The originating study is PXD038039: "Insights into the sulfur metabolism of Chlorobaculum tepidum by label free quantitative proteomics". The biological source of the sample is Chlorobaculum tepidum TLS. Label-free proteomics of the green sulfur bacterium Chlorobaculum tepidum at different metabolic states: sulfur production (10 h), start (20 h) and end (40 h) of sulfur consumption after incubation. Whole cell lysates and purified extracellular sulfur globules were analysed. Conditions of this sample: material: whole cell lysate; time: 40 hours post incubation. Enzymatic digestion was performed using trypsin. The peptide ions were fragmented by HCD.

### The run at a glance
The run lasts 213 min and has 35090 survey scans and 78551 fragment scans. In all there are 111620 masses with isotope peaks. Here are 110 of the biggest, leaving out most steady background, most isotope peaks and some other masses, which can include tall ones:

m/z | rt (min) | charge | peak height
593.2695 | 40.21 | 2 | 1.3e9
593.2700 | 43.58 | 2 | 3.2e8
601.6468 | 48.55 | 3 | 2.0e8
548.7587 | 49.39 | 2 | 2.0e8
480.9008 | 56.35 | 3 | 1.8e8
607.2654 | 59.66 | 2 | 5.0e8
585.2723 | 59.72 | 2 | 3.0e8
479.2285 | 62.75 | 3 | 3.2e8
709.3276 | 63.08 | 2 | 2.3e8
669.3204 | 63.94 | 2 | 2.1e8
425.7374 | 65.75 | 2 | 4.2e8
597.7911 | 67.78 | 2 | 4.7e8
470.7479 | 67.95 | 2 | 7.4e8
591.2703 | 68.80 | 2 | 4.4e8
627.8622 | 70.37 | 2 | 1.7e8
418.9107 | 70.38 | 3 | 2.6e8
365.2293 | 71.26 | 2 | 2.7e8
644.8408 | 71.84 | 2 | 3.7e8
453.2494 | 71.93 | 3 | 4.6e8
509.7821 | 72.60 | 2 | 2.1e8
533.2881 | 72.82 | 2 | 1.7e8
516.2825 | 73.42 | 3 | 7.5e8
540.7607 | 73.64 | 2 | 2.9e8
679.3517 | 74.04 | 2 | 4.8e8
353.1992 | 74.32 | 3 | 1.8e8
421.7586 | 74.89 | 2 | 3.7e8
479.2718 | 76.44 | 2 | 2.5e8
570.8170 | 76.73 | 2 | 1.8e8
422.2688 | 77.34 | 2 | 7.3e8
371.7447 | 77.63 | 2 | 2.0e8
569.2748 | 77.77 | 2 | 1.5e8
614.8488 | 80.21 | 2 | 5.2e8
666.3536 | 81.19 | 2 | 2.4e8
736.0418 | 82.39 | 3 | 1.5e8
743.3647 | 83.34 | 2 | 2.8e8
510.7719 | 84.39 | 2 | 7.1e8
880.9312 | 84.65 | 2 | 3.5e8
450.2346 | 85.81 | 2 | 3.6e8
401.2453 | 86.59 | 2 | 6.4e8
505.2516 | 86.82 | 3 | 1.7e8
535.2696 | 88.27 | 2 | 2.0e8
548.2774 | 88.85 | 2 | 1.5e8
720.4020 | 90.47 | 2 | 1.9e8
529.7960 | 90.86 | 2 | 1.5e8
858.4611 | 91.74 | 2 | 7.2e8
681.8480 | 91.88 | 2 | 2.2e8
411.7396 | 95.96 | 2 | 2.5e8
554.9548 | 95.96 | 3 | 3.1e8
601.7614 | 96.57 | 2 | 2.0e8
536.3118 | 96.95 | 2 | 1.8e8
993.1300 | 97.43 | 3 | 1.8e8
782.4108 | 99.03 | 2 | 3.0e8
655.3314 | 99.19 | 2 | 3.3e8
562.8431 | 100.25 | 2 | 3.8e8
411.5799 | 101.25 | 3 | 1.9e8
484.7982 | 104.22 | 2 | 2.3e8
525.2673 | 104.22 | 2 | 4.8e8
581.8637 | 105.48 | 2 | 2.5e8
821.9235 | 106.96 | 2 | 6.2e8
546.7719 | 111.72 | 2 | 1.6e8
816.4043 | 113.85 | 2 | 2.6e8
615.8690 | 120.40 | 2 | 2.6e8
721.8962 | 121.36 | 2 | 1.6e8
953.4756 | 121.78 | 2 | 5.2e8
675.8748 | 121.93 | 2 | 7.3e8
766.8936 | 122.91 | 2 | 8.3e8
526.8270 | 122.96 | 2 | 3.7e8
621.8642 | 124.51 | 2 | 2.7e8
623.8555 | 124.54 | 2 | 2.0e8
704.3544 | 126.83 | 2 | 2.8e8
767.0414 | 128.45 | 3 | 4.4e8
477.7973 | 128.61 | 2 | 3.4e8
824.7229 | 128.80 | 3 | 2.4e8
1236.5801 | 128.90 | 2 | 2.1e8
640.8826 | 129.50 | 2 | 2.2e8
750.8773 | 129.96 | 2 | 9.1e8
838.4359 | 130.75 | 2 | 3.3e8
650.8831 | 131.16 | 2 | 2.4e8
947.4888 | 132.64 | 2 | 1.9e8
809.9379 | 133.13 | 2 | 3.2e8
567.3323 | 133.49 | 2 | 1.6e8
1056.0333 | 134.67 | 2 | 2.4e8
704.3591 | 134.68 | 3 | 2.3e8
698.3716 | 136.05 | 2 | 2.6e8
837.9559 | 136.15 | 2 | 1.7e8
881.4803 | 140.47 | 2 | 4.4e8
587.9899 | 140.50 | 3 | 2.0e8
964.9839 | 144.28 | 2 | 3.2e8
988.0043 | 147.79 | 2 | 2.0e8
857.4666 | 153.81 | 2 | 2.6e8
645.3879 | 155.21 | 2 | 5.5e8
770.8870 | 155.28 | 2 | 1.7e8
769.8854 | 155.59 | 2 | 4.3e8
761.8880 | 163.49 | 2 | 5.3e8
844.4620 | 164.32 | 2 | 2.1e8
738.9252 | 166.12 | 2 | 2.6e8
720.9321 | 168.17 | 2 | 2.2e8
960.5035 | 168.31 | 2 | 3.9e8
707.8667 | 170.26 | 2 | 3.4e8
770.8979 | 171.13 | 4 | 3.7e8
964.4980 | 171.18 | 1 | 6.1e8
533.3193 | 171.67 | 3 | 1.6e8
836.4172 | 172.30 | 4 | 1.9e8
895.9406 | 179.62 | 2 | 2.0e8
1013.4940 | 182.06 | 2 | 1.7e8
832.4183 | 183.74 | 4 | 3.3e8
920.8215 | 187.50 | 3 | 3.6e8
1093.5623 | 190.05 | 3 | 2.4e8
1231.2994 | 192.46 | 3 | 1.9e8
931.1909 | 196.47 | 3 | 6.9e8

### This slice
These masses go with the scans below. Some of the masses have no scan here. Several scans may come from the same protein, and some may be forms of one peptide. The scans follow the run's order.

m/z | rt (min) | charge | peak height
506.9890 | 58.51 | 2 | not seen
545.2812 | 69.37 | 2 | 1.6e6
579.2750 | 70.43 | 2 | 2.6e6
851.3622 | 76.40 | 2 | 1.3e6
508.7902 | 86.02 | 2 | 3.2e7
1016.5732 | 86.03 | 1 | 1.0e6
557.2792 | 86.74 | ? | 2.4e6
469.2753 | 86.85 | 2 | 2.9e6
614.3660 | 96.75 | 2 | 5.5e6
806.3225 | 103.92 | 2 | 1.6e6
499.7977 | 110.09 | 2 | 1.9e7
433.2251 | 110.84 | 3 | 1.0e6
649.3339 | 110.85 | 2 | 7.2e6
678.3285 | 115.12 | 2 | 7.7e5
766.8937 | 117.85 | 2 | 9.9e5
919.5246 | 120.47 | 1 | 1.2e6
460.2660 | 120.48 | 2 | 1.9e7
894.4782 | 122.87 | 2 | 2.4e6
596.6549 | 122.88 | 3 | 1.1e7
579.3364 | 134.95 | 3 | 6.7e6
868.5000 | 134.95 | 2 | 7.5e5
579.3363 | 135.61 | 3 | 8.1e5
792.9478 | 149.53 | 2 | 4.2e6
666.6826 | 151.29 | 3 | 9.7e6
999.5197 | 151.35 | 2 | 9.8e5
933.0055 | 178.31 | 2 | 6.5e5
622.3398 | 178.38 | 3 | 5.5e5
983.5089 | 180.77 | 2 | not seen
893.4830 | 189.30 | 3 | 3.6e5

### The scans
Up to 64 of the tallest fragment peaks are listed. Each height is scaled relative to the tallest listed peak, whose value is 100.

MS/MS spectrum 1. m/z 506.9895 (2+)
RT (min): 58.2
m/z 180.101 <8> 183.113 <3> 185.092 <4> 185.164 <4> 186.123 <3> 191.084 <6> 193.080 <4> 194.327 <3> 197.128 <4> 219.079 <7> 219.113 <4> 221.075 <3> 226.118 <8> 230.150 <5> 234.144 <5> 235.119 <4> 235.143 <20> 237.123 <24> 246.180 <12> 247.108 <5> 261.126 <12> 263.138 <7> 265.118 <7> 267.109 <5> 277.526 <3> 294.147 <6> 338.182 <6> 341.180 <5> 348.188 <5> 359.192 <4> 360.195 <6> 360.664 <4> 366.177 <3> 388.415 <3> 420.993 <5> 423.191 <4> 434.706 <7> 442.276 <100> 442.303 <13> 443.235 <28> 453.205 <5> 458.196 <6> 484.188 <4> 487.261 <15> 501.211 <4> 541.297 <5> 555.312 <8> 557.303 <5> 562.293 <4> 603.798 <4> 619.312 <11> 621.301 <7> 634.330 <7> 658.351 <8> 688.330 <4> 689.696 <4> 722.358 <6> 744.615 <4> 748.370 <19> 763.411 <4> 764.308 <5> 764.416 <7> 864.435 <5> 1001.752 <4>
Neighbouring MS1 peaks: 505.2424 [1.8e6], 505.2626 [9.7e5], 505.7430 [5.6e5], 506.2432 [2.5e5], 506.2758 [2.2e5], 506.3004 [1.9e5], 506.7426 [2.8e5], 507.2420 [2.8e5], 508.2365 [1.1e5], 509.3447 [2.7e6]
Matches: no reliable match

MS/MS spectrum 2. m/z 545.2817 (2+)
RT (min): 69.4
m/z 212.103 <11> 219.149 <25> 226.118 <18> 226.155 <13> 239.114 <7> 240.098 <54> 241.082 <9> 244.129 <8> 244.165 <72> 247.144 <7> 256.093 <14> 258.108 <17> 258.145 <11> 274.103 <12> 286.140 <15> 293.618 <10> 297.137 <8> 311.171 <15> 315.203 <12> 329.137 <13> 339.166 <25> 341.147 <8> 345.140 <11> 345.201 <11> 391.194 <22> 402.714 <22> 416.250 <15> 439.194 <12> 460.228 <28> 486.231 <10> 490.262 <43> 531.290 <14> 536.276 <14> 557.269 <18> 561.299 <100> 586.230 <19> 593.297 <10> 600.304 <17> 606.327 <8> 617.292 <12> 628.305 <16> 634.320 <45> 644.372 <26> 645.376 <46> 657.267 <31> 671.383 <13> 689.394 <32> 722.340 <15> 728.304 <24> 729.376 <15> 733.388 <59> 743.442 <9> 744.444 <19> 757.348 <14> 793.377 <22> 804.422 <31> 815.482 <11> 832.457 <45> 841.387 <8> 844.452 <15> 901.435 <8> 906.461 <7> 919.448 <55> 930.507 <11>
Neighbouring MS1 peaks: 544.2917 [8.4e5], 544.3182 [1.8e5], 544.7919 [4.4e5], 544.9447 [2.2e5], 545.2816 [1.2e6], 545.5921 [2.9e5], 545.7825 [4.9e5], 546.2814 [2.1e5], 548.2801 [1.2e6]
Matches: no reliable match
Part of the spectrum fits: THEAM[Oxidation]AALAETM[Oxidation]TPK/3 at m/z 545.26, with 239.114 is b2 | 244.165 is y2 | 439.194 is b4 | 586.230 is b5 | 593.297 is y5 | 657.267 is b6 | 722.340 is y6 | 728.304 is b7 | 793.377 is y7 | 841.387 is b8 | 906.461 is y8

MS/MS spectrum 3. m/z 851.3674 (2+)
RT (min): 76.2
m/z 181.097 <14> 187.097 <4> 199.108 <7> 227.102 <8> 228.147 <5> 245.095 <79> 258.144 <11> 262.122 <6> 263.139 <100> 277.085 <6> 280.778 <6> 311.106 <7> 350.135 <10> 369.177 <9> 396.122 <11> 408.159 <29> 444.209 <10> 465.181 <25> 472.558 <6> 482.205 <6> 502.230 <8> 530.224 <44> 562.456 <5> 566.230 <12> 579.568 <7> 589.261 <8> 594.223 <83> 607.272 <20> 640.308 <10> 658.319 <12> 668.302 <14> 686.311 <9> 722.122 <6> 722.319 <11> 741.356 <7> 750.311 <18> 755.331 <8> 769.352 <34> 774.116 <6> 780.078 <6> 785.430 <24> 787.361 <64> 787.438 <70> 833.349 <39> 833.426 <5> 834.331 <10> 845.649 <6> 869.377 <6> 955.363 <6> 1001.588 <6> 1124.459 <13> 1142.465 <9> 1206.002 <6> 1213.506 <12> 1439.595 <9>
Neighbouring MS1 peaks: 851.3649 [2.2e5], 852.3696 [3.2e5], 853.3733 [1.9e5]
Matches:
* TDQSVHSGGEGSAPEPF | probable
From: Osmotically inducible protein C (CT0949, Q8KDU5)
Fragment assignments: 263.139 is y2 | 668.302 is b6 | 1124.459 is b12-H2O | 1213.506 is b13 | 640.308 is a6 | 1439.595 is b15 | 1142.465 is b12 | 686.311 is y7-H2O | 755.331 is b7 | 869.377 is b9

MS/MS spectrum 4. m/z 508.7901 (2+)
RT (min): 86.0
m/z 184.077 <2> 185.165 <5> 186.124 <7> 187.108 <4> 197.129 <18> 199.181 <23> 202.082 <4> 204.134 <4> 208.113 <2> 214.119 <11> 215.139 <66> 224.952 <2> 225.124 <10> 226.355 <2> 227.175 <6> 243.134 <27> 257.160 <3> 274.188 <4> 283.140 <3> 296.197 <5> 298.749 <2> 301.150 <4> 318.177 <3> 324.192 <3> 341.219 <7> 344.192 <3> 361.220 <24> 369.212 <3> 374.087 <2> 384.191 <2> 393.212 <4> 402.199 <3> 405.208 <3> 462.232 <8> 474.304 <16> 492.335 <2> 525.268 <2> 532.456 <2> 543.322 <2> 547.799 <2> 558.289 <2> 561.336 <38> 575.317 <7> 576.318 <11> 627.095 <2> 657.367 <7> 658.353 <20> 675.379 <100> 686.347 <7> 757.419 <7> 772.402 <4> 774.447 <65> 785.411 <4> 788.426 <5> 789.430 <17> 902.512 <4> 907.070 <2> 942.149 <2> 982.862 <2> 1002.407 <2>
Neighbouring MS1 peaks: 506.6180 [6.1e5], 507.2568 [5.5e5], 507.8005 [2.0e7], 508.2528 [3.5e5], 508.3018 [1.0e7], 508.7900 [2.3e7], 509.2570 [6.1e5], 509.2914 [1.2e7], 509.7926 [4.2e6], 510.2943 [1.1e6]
Matches:
* ELVNSLSVR | secure
From: ATP synthase subunit delta (atpH, Q8KGF0)
Fragment assignments: 675.379 is y6 | 215.139 is a2 | 774.447 is y7 | 561.336 is y5 | 243.134 is b2 | 361.220 is y3 | 658.353 is y6-NH3 | 474.304 is y4 | 214.119 is int(VN) | 225.124 is b2-H2O | 757.419 is y7-NH3 | 186.124 is int(VN-CO) | 657.367 is y6-H2O | 274.188 is y2 | 301.150 is int(VNS) | 187.108 is int(SV) | 202.082 is int(NS) | 324.192 is b3-H2O | 344.192 is y3-NH3 | 283.140 is int(VNS-H2O) | 257.160 is y2-NH3 | 402.199 is int(NSLS) | 525.268 is b5-H2O | 543.322 is y5-H2O
Further peaks fit a co-eluting peptide: IINVLGSNGK/2 at m/z 507.80, with 204.134 is y2 | 227.175 is b2 | 318.177 is y3 | 341.219 is b3 | 405.208 is y4 | 462.232 is y5 | 575.317 is y6 | 788.426 is y8

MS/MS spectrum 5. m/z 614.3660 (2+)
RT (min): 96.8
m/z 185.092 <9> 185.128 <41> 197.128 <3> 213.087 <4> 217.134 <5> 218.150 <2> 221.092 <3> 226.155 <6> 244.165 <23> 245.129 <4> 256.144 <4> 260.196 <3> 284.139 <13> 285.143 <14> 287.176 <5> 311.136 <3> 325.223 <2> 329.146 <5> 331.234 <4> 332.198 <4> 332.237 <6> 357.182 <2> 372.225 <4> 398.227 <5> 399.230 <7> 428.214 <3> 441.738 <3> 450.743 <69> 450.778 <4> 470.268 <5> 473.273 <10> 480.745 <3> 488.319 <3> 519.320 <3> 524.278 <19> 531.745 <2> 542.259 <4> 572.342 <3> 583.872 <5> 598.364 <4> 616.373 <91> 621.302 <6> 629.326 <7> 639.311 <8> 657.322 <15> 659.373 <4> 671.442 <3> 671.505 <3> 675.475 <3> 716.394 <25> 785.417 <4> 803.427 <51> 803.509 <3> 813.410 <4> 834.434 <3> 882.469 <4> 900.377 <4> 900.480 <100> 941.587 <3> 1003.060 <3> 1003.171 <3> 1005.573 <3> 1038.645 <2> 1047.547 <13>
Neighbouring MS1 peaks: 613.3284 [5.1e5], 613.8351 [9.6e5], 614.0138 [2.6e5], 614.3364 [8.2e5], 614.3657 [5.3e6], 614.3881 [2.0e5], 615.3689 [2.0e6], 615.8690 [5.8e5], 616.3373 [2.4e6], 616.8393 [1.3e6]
Matches: no reliable match

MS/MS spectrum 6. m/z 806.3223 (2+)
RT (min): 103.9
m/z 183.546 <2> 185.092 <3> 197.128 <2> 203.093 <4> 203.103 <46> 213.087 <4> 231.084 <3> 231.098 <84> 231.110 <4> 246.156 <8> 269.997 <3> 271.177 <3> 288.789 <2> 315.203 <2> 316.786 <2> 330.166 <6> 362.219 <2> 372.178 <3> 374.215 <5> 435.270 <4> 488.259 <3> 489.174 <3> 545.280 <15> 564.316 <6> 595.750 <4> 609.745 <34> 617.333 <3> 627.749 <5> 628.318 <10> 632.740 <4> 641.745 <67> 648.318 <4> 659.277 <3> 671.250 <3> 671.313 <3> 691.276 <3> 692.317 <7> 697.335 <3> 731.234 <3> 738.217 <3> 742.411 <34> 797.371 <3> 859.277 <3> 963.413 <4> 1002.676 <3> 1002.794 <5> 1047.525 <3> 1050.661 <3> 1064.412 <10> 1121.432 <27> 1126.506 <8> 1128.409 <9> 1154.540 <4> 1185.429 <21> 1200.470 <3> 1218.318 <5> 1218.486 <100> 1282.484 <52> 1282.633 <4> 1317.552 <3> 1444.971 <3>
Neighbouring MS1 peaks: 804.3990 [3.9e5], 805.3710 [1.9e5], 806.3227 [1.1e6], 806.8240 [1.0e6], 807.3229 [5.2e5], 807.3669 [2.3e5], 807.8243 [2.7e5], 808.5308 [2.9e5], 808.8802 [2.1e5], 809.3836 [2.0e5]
Matches: unidentified

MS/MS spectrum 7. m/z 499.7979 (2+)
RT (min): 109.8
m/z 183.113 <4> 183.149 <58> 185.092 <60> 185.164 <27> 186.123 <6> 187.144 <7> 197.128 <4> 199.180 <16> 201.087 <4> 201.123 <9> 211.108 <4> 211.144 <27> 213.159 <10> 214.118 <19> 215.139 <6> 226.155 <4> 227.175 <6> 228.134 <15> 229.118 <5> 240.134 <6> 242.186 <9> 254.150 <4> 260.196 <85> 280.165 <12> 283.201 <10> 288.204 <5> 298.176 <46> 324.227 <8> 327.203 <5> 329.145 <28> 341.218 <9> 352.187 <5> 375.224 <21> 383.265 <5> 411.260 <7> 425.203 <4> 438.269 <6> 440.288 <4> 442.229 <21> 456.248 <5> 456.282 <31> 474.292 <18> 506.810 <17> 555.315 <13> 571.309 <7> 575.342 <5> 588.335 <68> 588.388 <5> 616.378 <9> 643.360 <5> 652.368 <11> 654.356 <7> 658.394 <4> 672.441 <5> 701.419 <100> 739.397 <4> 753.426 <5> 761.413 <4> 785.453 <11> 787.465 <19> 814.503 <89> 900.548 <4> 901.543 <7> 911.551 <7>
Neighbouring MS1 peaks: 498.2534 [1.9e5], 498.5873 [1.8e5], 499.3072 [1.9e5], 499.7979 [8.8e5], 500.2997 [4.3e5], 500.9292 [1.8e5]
Matches:
* SPLINVDLK | secure
From: ATP synthase subunit delta (atpH, Q8KGF0)
Fragment assignments: 701.419 is y6 | 814.503 is y7 | 260.196 is y2 | 588.335 is y5 | 185.092 is b2 | 183.149 is int(PL-CO) | 298.176 is b3 | 456.282 is y8++ | 329.145 is int(NVD) | 211.144 is int(PL) | 442.229 is int(INVD) | 375.224 is y3 | 214.118 is int(NV) | 474.292 is y4 | 199.180 is int(LI-CO) | 228.134 is int(IN) | 280.165 is b3-H2O | 652.368 is int(PLINVD) | 341.218 is int(LIN) | 201.123 is int(DL-CO) | 242.186 is y2-H2O | 324.227 is int(PLI) | 411.260 is b4 | 571.309 is y5-NH3 | 911.551 is y8 | 227.175 is int(LI) | 438.269 is int(PLIN) | 186.123 is int(NV-CO) | 229.118 is int(DL) | 327.203 is int(INV) | 383.265 is a4 | 739.397 is b7 | 440.288 is int(LINV)

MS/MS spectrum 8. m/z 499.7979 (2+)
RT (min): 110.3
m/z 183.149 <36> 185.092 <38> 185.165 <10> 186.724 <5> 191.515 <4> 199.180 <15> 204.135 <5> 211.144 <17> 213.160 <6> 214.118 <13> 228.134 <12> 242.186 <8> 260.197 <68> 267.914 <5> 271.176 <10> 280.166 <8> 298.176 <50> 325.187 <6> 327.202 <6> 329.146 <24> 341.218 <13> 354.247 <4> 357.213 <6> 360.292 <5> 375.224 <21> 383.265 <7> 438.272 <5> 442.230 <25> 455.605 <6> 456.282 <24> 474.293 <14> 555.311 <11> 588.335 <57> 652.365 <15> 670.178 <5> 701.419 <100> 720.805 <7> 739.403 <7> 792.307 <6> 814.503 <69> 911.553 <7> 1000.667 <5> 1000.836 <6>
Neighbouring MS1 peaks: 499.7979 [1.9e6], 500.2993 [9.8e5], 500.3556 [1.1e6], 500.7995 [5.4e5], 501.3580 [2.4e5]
Same precursor as scan 7. Shared peaks include that scan's y2, y3, y4, y5, y6, y7, y8 and y8++.
Matches:
* SPLINVDLK | secure
From: ATP synthase subunit delta (atpH, Q8KGF0)
Fragment assignments: 701.419 is y6 | 814.503 is y7 | 260.197 is y2 | 588.335 is y5 | 298.176 is b3 | 185.092 is b2 | 183.149 is int(PL-CO) | 442.230 is int(INVD) | 456.282 is y8++ | 329.146 is int(NVD) | 375.224 is y3 | 211.144 is int(PL) | 652.365 is int(PLINVD) | 474.293 is y4 | 341.218 is int(LIN) | 214.118 is int(NV) | 228.134 is int(IN) | 280.166 is b3-H2O | 242.186 is y2-H2O | 739.403 is b7 | 911.553 is y8 | 327.202 is int(INV) | 357.213 is y3-H2O | 438.272 is int(PLIN)

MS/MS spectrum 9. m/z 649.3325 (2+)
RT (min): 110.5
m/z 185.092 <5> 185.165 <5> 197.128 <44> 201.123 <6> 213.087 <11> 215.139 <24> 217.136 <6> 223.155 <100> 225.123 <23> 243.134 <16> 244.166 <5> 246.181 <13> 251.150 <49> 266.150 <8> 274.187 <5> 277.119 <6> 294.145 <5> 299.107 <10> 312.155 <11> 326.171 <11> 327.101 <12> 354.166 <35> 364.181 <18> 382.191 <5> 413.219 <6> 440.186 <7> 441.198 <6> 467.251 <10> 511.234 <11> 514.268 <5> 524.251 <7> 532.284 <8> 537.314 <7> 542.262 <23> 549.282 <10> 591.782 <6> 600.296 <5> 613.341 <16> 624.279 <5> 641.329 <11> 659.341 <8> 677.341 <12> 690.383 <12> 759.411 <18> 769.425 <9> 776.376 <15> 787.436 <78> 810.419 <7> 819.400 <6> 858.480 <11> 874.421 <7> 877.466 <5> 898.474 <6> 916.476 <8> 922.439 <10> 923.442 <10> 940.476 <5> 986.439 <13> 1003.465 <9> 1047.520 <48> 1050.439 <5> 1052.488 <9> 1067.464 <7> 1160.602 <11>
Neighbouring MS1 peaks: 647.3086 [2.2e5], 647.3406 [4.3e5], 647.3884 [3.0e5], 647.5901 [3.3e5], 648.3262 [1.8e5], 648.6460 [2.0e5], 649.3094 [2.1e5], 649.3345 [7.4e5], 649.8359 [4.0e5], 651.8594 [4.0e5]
Matches:
* HIMEPPAFEVK | secure
From: Osmotically inducible protein C (CT0949, Q8KDU5)
Fragment assignments: 223.155 is a2 | 787.436 is y7 | 251.150 is b2 | 1047.520 is y9 | 542.262 is int(PPAFE) | 364.181 is b3-H2O | 776.376 is b7 | 246.181 is y2 | 690.383 is y6 | 1160.602 is y10 | 511.234 is b4 | 641.329 is int(PPAFEV) | 923.442 is b8 | 1052.488 is b9 | 769.425 is y7-H2O | 916.476 is y8 | 266.150 is int(PPA) | 277.119 is int(FE) | 413.219 is int(PPAF) | 898.474 is y8-H2O | 382.191 is b3

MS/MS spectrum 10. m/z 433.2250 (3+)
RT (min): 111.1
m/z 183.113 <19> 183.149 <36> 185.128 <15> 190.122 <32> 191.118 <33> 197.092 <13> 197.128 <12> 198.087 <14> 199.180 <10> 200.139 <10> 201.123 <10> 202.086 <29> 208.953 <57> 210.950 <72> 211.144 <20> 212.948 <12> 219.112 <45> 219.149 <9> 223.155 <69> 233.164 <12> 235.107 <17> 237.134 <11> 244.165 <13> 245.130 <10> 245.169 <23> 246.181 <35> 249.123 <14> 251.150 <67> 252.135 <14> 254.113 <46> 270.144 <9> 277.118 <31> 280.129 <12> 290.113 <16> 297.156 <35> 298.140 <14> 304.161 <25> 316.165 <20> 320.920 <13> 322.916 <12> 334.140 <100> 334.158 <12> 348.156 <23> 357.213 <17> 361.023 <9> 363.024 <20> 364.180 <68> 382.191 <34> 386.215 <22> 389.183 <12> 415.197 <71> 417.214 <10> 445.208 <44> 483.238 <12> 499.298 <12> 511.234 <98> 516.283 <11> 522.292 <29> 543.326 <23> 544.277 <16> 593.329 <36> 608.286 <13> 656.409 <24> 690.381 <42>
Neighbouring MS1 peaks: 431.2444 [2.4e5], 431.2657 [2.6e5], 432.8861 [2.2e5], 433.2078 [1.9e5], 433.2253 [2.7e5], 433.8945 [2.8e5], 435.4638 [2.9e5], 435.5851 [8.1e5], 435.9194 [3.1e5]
The same neutral mass as scan 9, in a different charge state. The peaks in common include that scan's b2, b3, b4, y2 and y6.
Matches:
* HIMEPPAFEVK | secure
From: Osmotically inducible protein C (CT0949, Q8KDU5)
Fragment assignments: 511.234 is b4 | 223.155 is a2 | 364.180 is b3-H2O | 251.150 is b2 | 445.208 is int(PAFE) | 690.381 is y6 | 593.329 is y5 | 246.181 is y2 | 382.191 is b3 | 522.292 is y4 | 348.156 is int(AFE) | 316.165 is int(PAF) | 357.213 is y3-H2O | 544.277 is int(PAFEV) | 608.286 is b5 | 483.238 is a4

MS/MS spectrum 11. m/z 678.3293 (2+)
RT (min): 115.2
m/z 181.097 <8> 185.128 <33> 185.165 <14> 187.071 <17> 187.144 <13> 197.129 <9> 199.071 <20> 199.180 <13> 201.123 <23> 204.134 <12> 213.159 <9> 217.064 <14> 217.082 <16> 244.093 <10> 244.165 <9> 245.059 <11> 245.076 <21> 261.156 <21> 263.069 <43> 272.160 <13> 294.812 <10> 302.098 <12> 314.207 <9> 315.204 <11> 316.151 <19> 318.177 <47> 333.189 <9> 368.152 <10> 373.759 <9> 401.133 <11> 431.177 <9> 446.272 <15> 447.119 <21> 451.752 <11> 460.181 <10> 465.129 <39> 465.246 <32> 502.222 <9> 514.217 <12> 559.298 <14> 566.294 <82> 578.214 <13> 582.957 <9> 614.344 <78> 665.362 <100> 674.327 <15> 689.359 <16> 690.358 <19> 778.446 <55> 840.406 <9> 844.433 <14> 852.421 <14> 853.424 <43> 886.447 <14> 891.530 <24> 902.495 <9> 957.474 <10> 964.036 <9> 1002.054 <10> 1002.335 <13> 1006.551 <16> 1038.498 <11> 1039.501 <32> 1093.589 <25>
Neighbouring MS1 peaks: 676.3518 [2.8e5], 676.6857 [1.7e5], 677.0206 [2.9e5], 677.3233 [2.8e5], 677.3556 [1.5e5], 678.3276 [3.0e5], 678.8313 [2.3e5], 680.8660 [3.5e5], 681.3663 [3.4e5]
Matches:
* M[Oxidation]DSDLIVTFGGGK | secure
From: Osmotically inducible protein C (CT0949, Q8KDU5)
Fragment assignments: 665.362 is y7 | 566.294 is y6 | 778.446 is y8 | 318.177 is y4 | 263.069 is b2 | 465.129 is b4 | 465.246 is y5 | 1093.589 is y11 | 891.530 is y9 | 201.123 is int(VT) | 447.119 is b4-H2O | 261.156 is y3 | 199.071 is b2-CH4SO | 316.151 is int(SDL) | 1006.551 is y10 | 446.272 is y9++ | 185.165 is int(IV-CO) | 578.214 is b5 | 204.134 is y2 | 514.217 is b5-CH4SO | 245.059 is b2-H2O | 401.133 is b4-CH4SO | 314.207 is int(IVT) | 333.189 is y7++ | 213.159 is int(IV) | 431.177 is int(DSDL)

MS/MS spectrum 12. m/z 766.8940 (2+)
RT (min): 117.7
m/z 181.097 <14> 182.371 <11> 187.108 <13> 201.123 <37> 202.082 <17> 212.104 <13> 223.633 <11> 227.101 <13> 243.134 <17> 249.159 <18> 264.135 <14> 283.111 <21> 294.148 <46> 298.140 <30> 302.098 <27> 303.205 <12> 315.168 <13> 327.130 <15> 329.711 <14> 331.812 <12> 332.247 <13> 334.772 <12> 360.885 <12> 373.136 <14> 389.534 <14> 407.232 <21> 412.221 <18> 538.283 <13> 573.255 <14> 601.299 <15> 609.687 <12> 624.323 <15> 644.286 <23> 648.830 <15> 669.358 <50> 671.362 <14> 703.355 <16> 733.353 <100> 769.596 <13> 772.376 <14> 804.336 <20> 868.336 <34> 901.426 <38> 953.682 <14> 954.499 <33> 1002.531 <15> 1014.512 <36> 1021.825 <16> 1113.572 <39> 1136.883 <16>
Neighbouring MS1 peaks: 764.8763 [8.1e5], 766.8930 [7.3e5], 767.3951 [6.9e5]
Matches:
* LSDEQAKELVNSLS | secure
From: ATP synthase subunit delta (atpH, Q8KGF0)
Fragment assignments: 1113.572 is b10 | 901.426 is b8 | 201.123 is b2 | 1014.512 is b9 | 298.140 is b3-H2O | 644.286 is b6 | 648.830 is b12-H2O++ | 573.255 is b5 | 772.376 is b7 | 373.136 is int(DEQ) | 315.168 is int(NSL)

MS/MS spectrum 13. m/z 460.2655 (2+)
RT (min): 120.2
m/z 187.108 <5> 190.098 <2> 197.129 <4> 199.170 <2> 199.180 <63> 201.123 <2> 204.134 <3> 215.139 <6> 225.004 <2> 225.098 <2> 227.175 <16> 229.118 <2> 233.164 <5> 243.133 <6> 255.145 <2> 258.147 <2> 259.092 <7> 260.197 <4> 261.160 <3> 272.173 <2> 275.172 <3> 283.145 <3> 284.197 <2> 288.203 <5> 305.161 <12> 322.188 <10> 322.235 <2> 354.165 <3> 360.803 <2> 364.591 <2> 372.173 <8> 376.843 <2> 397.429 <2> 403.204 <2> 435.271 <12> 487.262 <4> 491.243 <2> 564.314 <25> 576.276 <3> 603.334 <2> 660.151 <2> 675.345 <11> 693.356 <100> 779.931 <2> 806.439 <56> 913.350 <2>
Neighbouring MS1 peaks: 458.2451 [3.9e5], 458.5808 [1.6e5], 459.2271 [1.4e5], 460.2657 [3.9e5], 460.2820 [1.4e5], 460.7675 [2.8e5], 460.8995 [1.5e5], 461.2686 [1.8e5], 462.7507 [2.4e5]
Matches:
* ILEEIFR | secure
From: ATP synthase subunit delta (atpH, Q8KGF0)
Fragment assignments: 693.356 is y5 | 199.180 is a2 | 806.439 is y6 | 564.314 is y4 | 227.175 is b2 | 435.271 is y3 | 305.161 is y2-NH3 | 675.345 is y5-H2O | 322.188 is y2 | 372.173 is int(LEE) | 259.092 is int(EE) | 215.139 is int(LE-CO) | 243.133 is int(LE) | 233.164 is int(IF-CO) | 261.160 is int(IF) | 354.165 is int(LEE-H2O)

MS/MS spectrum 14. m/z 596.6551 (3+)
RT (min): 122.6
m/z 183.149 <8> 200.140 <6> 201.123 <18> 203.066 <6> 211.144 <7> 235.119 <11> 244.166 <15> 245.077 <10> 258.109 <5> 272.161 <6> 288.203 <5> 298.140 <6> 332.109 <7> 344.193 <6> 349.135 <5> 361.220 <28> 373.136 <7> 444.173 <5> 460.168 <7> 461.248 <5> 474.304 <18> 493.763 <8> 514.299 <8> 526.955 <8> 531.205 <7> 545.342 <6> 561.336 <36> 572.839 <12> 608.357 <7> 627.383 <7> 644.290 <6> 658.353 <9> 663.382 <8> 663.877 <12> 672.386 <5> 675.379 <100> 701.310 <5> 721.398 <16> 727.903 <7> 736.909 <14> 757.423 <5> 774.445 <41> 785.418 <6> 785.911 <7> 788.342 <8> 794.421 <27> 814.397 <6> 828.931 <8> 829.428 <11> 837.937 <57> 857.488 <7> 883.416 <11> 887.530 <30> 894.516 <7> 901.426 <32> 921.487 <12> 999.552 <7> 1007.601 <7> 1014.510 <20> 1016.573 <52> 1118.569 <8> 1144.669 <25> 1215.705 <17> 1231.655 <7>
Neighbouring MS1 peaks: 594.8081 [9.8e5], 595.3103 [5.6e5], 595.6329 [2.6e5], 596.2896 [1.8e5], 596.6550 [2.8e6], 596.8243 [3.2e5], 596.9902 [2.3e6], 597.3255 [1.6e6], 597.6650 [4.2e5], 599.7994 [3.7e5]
Compared with scan 12, this peptide measures about 255.17 Da heavier. Shared peaks include that scan's b2, b6, b8 and b9.
Matches:
* LSDEQAKELVNSLSVR | secure
From: ATP synthase subunit delta (atpH, Q8KGF0)
Fragment assignments: 675.379 is y6 | 837.937 is y15++ | 1016.573 is y9 | 774.445 is y7 | 561.336 is y5 | 901.426 is b8 | 887.530 is y8 | 361.220 is y3 | 794.421 is y14++ | 1144.669 is y10 | 1014.510 is b9 | 474.304 is y4 | 201.123 is b2 | 1215.705 is y11 | 736.909 is y13++ | 663.877 is y12-NH3++ | 572.839 is y10++ | 829.428 is y15-NH3++ | 883.416 is b8-H2O | 245.077 is int(DE) | 658.353 is y6-NH3 | 828.931 is y15-H2O++ | 663.382 is y12-H2O++ | 460.168 is int(SDEQ) | 373.136 is int(DEQ) | 727.903 is y13-H2O++ | 332.109 is int(SDE) | 785.911 is y14-NH3++ | 608.357 is y11++ | 999.552 is y9-NH3 | 298.140 is b3-H2O | 203.066 is int(SD) | 785.418 is y14-H2O++ | 344.193 is y3-NH3 | 200.140 is int(AK) | 644.290 is b6 | 672.386 is y12++ | 444.173 is int(DEQA) | 757.423 is y7-NH3 | 258.109 is int(EQ)

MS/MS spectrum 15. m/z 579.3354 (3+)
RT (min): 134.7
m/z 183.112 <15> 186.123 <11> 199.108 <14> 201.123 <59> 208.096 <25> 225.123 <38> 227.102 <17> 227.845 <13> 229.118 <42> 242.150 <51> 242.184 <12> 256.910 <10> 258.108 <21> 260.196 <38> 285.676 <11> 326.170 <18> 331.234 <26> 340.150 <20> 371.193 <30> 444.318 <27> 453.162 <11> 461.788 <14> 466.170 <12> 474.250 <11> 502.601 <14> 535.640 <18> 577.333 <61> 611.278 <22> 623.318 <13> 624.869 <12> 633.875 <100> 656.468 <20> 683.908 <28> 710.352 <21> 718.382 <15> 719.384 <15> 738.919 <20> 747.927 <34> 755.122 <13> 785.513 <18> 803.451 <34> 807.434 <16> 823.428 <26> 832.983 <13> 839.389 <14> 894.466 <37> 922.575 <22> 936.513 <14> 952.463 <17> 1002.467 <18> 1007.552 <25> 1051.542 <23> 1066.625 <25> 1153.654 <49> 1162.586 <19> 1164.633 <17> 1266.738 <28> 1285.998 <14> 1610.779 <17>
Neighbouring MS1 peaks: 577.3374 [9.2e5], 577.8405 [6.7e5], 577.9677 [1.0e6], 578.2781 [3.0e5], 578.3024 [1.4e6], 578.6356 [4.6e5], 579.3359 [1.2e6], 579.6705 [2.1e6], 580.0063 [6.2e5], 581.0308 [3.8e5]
Matches:
* IQEVLSGSHELVLALK | secure
From: ATP synthase subunit delta (atpH, Q8KGF0)
Fragment assignments: 633.875 is y12++ | 577.333 is y11++ | 201.123 is int(LS) | 242.150 is b2 | 1153.654 is y11 | 229.118 is int(EV) | 260.196 is y2 | 225.123 is b2-NH3 | 747.927 is y14++ | 803.451 is y15-NH3++ | 371.193 is b3 | 1266.738 is y12 | 444.318 is y4 | 331.234 is y3 | 1066.625 is y10 | 922.575 is y8 | 258.108 is int(QE) | 656.468 is y6 | 785.513 is y7 | 183.112 is int(LS-H2O) | 461.788 is y8++ | 624.869 is y12-H2O++ | 242.184 is y2-H2O

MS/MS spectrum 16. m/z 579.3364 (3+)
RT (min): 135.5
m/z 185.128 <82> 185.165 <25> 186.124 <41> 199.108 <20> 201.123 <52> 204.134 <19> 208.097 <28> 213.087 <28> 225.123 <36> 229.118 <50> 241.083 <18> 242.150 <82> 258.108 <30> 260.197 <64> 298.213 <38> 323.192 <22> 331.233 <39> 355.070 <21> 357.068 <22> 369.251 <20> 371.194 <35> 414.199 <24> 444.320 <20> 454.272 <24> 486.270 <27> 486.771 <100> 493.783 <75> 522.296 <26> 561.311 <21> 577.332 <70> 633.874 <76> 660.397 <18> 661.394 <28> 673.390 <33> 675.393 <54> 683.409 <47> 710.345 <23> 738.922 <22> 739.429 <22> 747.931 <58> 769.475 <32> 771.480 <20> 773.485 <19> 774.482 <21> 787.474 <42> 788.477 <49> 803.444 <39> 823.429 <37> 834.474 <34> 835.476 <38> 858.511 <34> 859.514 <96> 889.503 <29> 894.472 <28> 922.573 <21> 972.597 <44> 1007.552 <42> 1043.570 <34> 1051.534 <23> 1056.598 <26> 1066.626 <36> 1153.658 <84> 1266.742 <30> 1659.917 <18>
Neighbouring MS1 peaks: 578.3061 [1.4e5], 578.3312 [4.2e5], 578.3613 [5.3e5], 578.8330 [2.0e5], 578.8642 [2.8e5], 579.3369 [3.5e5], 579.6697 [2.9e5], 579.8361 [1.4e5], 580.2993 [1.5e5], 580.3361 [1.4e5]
The same precursor as scan 15. Recurring here: scan 15's y4, y8, y10, y11, y11++, y12, y12++ and y14++.
Matches:
* IQEVLSGSHELVLALK | secure
From: ATP synthase subunit delta (atpH, Q8KGF0)
Fragment assignments: 1153.658 is y11 | 242.150 is b2 | 633.874 is y12++ | 577.332 is y11++ | 260.197 is y2 | 747.931 is y14++ | 683.409 is y13++ | 331.233 is y3 | 803.444 is y15-NH3++ | 298.213 is int(LAL) | 225.123 is b2-NH3 | 1066.626 is y10 | 371.194 is b3 | 1266.742 is y12 | 739.429 is y14-H2O++ M+1 | 738.922 is y14-H2O++ | 922.573 is y8 | 444.320 is y4

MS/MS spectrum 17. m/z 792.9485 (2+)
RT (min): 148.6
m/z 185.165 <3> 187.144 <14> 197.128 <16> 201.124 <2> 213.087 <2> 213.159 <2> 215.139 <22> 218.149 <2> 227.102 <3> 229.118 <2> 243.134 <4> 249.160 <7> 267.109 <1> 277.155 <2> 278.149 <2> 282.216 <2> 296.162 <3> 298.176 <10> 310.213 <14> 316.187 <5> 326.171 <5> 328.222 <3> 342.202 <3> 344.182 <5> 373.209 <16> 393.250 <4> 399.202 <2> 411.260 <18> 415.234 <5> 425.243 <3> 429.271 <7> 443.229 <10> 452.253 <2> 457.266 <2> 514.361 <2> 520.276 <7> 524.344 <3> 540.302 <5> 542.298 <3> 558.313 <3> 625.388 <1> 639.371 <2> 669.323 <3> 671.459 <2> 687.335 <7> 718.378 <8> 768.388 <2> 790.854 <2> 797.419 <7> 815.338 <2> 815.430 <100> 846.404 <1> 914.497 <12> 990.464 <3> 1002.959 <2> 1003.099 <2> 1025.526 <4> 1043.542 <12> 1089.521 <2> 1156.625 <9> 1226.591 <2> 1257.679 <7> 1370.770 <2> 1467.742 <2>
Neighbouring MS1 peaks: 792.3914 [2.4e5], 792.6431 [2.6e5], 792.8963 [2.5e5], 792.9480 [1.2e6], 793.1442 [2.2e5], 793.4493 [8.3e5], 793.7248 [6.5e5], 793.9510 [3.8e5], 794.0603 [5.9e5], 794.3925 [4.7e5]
Matches:
* ITLTIEVPPTFPEK | secure
From: Osmotically inducible protein C (CT0949, Q8KDU5)
Fragment assignments: 815.430 is y7 | 215.139 is b2 | 411.260 is b4-H2O | 373.209 is y3 | 197.128 is b2-H2O | 187.144 is a2 | 310.213 is b3-H2O | 914.497 is y8 | 1043.542 is y9 | 443.229 is int(PPTF) | 298.176 is int(TLT-H2O) | 1156.625 is y10 | 718.378 is y6 | 520.276 is y4 | 797.419 is y7-H2O | 1257.679 is y11 | 429.271 is b4 | 326.171 is int(EVP) | 344.182 is int(TIE) | 316.187 is int(TLT) | 243.134 is int(IE) | 1025.526 is y9-H2O | 328.222 is b3 | 227.102 is int(PE) | 524.344 is b5-H2O | 342.202 is int(IEV) | 296.162 is int(PPT) | 669.323 is int(PPTFPE) | 201.124 is int(EV-CO) | 457.266 is int(LTIE) | 229.118 is int(EV) | 278.149 is int(PPT-H2O)

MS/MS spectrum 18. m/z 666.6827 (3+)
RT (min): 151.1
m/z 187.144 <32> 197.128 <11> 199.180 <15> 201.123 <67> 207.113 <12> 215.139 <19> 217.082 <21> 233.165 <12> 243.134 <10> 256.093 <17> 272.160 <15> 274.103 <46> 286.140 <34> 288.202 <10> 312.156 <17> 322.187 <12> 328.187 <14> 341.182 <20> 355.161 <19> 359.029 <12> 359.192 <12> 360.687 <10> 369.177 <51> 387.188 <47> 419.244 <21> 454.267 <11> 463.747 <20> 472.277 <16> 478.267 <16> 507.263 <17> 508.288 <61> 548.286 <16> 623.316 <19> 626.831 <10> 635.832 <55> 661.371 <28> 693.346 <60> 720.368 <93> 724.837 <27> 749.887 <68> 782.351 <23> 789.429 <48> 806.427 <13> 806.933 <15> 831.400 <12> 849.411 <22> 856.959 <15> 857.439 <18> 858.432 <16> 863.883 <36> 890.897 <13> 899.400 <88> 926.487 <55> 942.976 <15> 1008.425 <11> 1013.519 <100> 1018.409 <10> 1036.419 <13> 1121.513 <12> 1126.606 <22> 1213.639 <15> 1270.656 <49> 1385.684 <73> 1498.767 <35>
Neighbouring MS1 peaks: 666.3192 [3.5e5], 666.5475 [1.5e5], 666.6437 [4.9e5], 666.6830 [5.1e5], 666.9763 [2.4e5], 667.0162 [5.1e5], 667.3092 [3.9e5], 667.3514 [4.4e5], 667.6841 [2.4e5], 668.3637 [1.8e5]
Matches:
* IGDTIIDGSISHQLEMLR | secure
From: ATP synthase subunit delta (atpH, Q8KGF0)
Fragment assignments: 1013.519 is y8 | 1385.684 is y12 | 749.887 is y13++ | 201.123 is int(SI) | 693.346 is y12++ | 926.487 is y7 | 635.832 is y11++ | 369.177 is b4-H2O | 1270.656 is y11 | 789.429 is y6 | 387.188 is b4 | 274.103 is int(GDT) | 1498.767 is y13 | 286.140 is b3 | 187.144 is int(TI-CO) | 661.371 is y5 | 1126.606 is y9 | 217.082 is int(DT) | 419.244 is y3 | 463.747 is y7++ | 215.139 is int(TI) | 507.263 is y8++ | 256.093 is int(GDT-H2O) | 548.286 is y4 | 856.959 is y15++ | 942.976 is y17++ | 1213.639 is y10 | 806.933 is y14++ M+1 | 806.427 is y14++ | 359.192 is a4 | 322.187 is y5-H2O++ | 197.128 is int(TI-H2O) | 243.134 is int(LE) | 288.202 is y2 | 626.831 is y11-H2O++

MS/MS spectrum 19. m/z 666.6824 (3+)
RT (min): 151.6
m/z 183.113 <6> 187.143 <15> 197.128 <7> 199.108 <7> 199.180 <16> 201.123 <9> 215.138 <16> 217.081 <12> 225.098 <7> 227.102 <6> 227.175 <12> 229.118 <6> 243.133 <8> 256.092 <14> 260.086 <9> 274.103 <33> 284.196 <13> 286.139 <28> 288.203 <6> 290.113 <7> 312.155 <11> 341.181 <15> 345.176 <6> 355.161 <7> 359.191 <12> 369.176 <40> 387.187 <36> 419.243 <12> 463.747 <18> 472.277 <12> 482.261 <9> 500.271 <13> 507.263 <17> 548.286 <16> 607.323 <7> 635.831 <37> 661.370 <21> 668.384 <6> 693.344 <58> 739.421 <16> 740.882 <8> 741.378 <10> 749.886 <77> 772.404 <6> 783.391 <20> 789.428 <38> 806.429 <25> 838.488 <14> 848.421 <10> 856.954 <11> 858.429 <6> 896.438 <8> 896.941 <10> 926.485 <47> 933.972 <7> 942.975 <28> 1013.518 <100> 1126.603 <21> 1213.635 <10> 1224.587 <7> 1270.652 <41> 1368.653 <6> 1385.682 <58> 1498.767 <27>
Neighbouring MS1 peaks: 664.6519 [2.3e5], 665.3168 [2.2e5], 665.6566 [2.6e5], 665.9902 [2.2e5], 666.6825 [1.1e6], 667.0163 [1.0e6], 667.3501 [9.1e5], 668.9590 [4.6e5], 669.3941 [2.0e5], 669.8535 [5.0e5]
The same precursor as scan 18. The peaks in common include that scan's y11++, y12, y12++, y13, y13++, y14++, y15++ and y17++.
Matches:
* IGDTIIDGSISHQLEMLR | secure
From: ATP synthase subunit delta (atpH, Q8KGF0)
Fragment assignments: 1013.518 is y8 | 749.886 is y13++ | 1385.682 is y12 | 693.344 is y12++ | 926.485 is y7 | 1270.652 is y11 | 369.176 is b4-H2O | 789.428 is y6 | 635.831 is y11++ | 387.187 is b4 | 274.103 is int(GDT) | 942.975 is y17++ | 286.139 is b3 | 1498.767 is y13 | 806.429 is y14++ | 661.370 is y5 | 1126.603 is y9 | 463.747 is y7++ | 507.263 is y8++ | 199.180 is int(II-CO) | 215.138 is int(TI) | 548.286 is y4 | 187.143 is int(TI-CO) | 256.092 is int(GDT-H2O) | 500.271 is b5 | 227.175 is int(II) | 359.191 is a4 | 217.081 is int(DT) | 472.277 is a5 | 419.243 is y3 | 856.954 is y15++ | 1213.635 is y10 | 741.378 is y13-NH3++ | 260.086 is int(DGS) | 201.123 is int(SI) | 482.261 is b5-H2O | 740.882 is y13-H2O++ | 243.133 is int(LE) | 933.972 is y17-H2O++ | 607.323 is y10++ | 225.098 is int(SH) | 197.128 is int(TI-H2O) | 345.176 is int(GSIS) | 772.404 is y6-NH3 | 183.113 is int(SI-H2O) | 229.118 is int(ID) | 1368.653 is y12-NH3 | 288.203 is y2

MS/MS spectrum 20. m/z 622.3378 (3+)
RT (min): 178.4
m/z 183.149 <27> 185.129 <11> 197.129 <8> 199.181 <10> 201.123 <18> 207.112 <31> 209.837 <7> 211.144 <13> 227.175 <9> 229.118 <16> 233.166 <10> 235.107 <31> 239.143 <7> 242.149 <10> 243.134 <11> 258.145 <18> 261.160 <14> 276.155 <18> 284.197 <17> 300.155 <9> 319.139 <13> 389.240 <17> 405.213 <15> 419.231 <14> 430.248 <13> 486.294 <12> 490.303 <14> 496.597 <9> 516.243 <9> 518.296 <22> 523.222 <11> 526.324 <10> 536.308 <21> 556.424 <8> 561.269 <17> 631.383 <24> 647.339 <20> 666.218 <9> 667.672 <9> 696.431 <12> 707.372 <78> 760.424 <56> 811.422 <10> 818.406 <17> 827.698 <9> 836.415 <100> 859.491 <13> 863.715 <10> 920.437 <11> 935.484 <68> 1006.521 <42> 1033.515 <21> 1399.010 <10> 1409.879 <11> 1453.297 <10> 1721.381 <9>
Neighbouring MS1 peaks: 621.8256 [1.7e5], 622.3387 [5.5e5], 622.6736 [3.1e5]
Matches:
* YAVALLEVAVEGNFLEK | secure
From: ATP synthase subunit delta (atpH, Q8KGF0)
Fragment assignments: 836.415 is y7 | 707.372 is y6 | 935.484 is y8 | 760.424 is b7 | 1006.521 is y9 | 207.112 is a2 | 235.107 is b2 | 631.383 is b6 | 518.296 is b5 | 536.308 is y4 | 201.123 is int(EV-CO) | 258.145 is y2-H2O | 276.155 is y2 | 284.197 is int(VAL) | 818.406 is y7-H2O | 389.240 is y3 | 229.118 is int(EV) | 405.213 is b4 | 261.160 is int(FL) | 490.303 is a5 | 859.491 is b8 | 319.139 is int(GNF) | 243.134 is int(LE) | 185.129 is int(AL) | 233.166 is int(FL-CO) | 199.181 is int(LL-CO) | 242.149 is int(AVA) | 300.155 is int(EVA) | 227.175 is int(LL)

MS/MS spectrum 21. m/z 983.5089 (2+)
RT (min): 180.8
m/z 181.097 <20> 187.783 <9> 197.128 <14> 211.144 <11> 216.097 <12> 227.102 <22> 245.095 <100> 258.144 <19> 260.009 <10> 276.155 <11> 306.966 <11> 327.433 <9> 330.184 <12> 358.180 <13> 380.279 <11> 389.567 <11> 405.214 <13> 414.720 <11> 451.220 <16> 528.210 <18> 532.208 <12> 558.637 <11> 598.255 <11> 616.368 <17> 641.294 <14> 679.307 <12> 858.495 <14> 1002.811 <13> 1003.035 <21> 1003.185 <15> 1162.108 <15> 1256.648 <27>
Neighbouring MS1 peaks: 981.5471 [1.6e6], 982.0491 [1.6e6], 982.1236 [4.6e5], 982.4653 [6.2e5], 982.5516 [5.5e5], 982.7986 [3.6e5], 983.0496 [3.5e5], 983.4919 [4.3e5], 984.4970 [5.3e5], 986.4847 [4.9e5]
Matches: unknown

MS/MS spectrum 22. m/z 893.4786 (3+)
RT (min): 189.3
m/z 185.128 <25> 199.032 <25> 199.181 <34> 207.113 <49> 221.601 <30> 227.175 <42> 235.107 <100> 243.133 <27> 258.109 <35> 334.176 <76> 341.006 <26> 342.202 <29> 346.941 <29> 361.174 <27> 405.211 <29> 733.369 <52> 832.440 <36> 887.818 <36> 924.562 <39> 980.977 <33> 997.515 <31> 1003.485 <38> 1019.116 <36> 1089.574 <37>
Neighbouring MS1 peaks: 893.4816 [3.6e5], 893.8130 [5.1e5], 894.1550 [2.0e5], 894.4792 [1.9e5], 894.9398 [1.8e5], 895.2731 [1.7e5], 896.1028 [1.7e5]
Against scan 20, this peptide measures about 813.42 Da heavier. Recurring here: scan 20's b2 and b4. Shifted by that mass: that scan's y2 to 1089.574 (y9 here).
Matches:
* YAVALLEVAVEGNFLEKVTEDLQK | probable
From: ATP synthase subunit delta (atpH, Q8KGF0)
Fragment assignments: 235.107 is b2 | 334.176 is b3 | 733.369 is y6 | 207.113 is a2 | 227.175 is int(LL) | 1089.574 is y9 | 832.440 is y7 | 199.181 is int(LL-CO) | 405.211 is b4 | 342.202 is int(LEV) | 243.133 is int(LE) | 185.128 is int(AL)

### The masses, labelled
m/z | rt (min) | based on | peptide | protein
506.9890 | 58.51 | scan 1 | no label | -
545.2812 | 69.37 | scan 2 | no label | -
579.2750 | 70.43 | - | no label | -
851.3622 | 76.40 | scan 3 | TDQSVHSGGEGSAPEPF | Osmotically inducible protein C (Q8KDU5)
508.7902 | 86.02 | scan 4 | ELVNSLSVR | atpH
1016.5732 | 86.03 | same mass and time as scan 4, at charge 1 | ELVNSLSVR | atpH
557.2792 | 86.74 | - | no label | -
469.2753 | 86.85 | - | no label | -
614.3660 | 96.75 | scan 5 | no label | -
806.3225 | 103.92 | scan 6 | no label | -
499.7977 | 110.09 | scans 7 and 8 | SPLINVDLK | atpH
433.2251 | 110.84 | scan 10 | HIMEPPAFEVK | Osmotically inducible protein C (Q8KDU5)
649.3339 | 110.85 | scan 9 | HIMEPPAFEVK | Osmotically inducible protein C (Q8KDU5)
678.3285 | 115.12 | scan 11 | M[Oxidation]DSDLIVTFGGGK | Osmotically inducible protein C (Q8KDU5)
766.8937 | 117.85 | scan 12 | LSDEQAKELVNSLS | atpH
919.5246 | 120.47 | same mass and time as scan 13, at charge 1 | ILEEIFR | atpH
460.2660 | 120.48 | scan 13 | ILEEIFR | atpH
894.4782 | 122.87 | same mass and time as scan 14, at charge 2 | LSDEQAKELVNSLSVR | atpH
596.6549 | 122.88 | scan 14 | LSDEQAKELVNSLSVR | atpH
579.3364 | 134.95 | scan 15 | IQEVLSGSHELVLALK | atpH
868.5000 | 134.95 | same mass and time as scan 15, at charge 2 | IQEVLSGSHELVLALK | atpH
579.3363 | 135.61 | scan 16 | IQEVLSGSHELVLALK | atpH
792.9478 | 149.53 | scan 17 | ITLTIEVPPTFPEK | Osmotically inducible protein C (Q8KDU5)
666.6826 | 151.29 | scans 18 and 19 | IGDTIIDGSISHQLEMLR | atpH
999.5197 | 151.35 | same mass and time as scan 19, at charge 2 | IGDTIIDGSISHQLEMLR | atpH
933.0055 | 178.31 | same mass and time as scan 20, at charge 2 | YAVALLEVAVEGNFLEK | atpH
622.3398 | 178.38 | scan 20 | YAVALLEVAVEGNFLEK | atpH
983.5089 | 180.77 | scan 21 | no label | -
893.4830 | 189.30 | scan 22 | YAVALLEVAVEGNFLEKVTEDLQK | atpH

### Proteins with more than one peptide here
- Scans 3, 9, 10, 11 and 17: 4 peptides of Osmotically inducible protein C (CT0949, Q8KDU5). These scans cover residues 1-13, 26-42, 89-102 and 119-129 of its 135 residues.
- Scans 4, 7, 8, 12, 13, 14, 15, 16, 18, 19, 20 and 22: 9 peptides of ATP synthase subunit delta (atpH, Q8KGF0). These scans cover residues 10-58, 61-67, 118-133 and 156-173 of its 181 residues.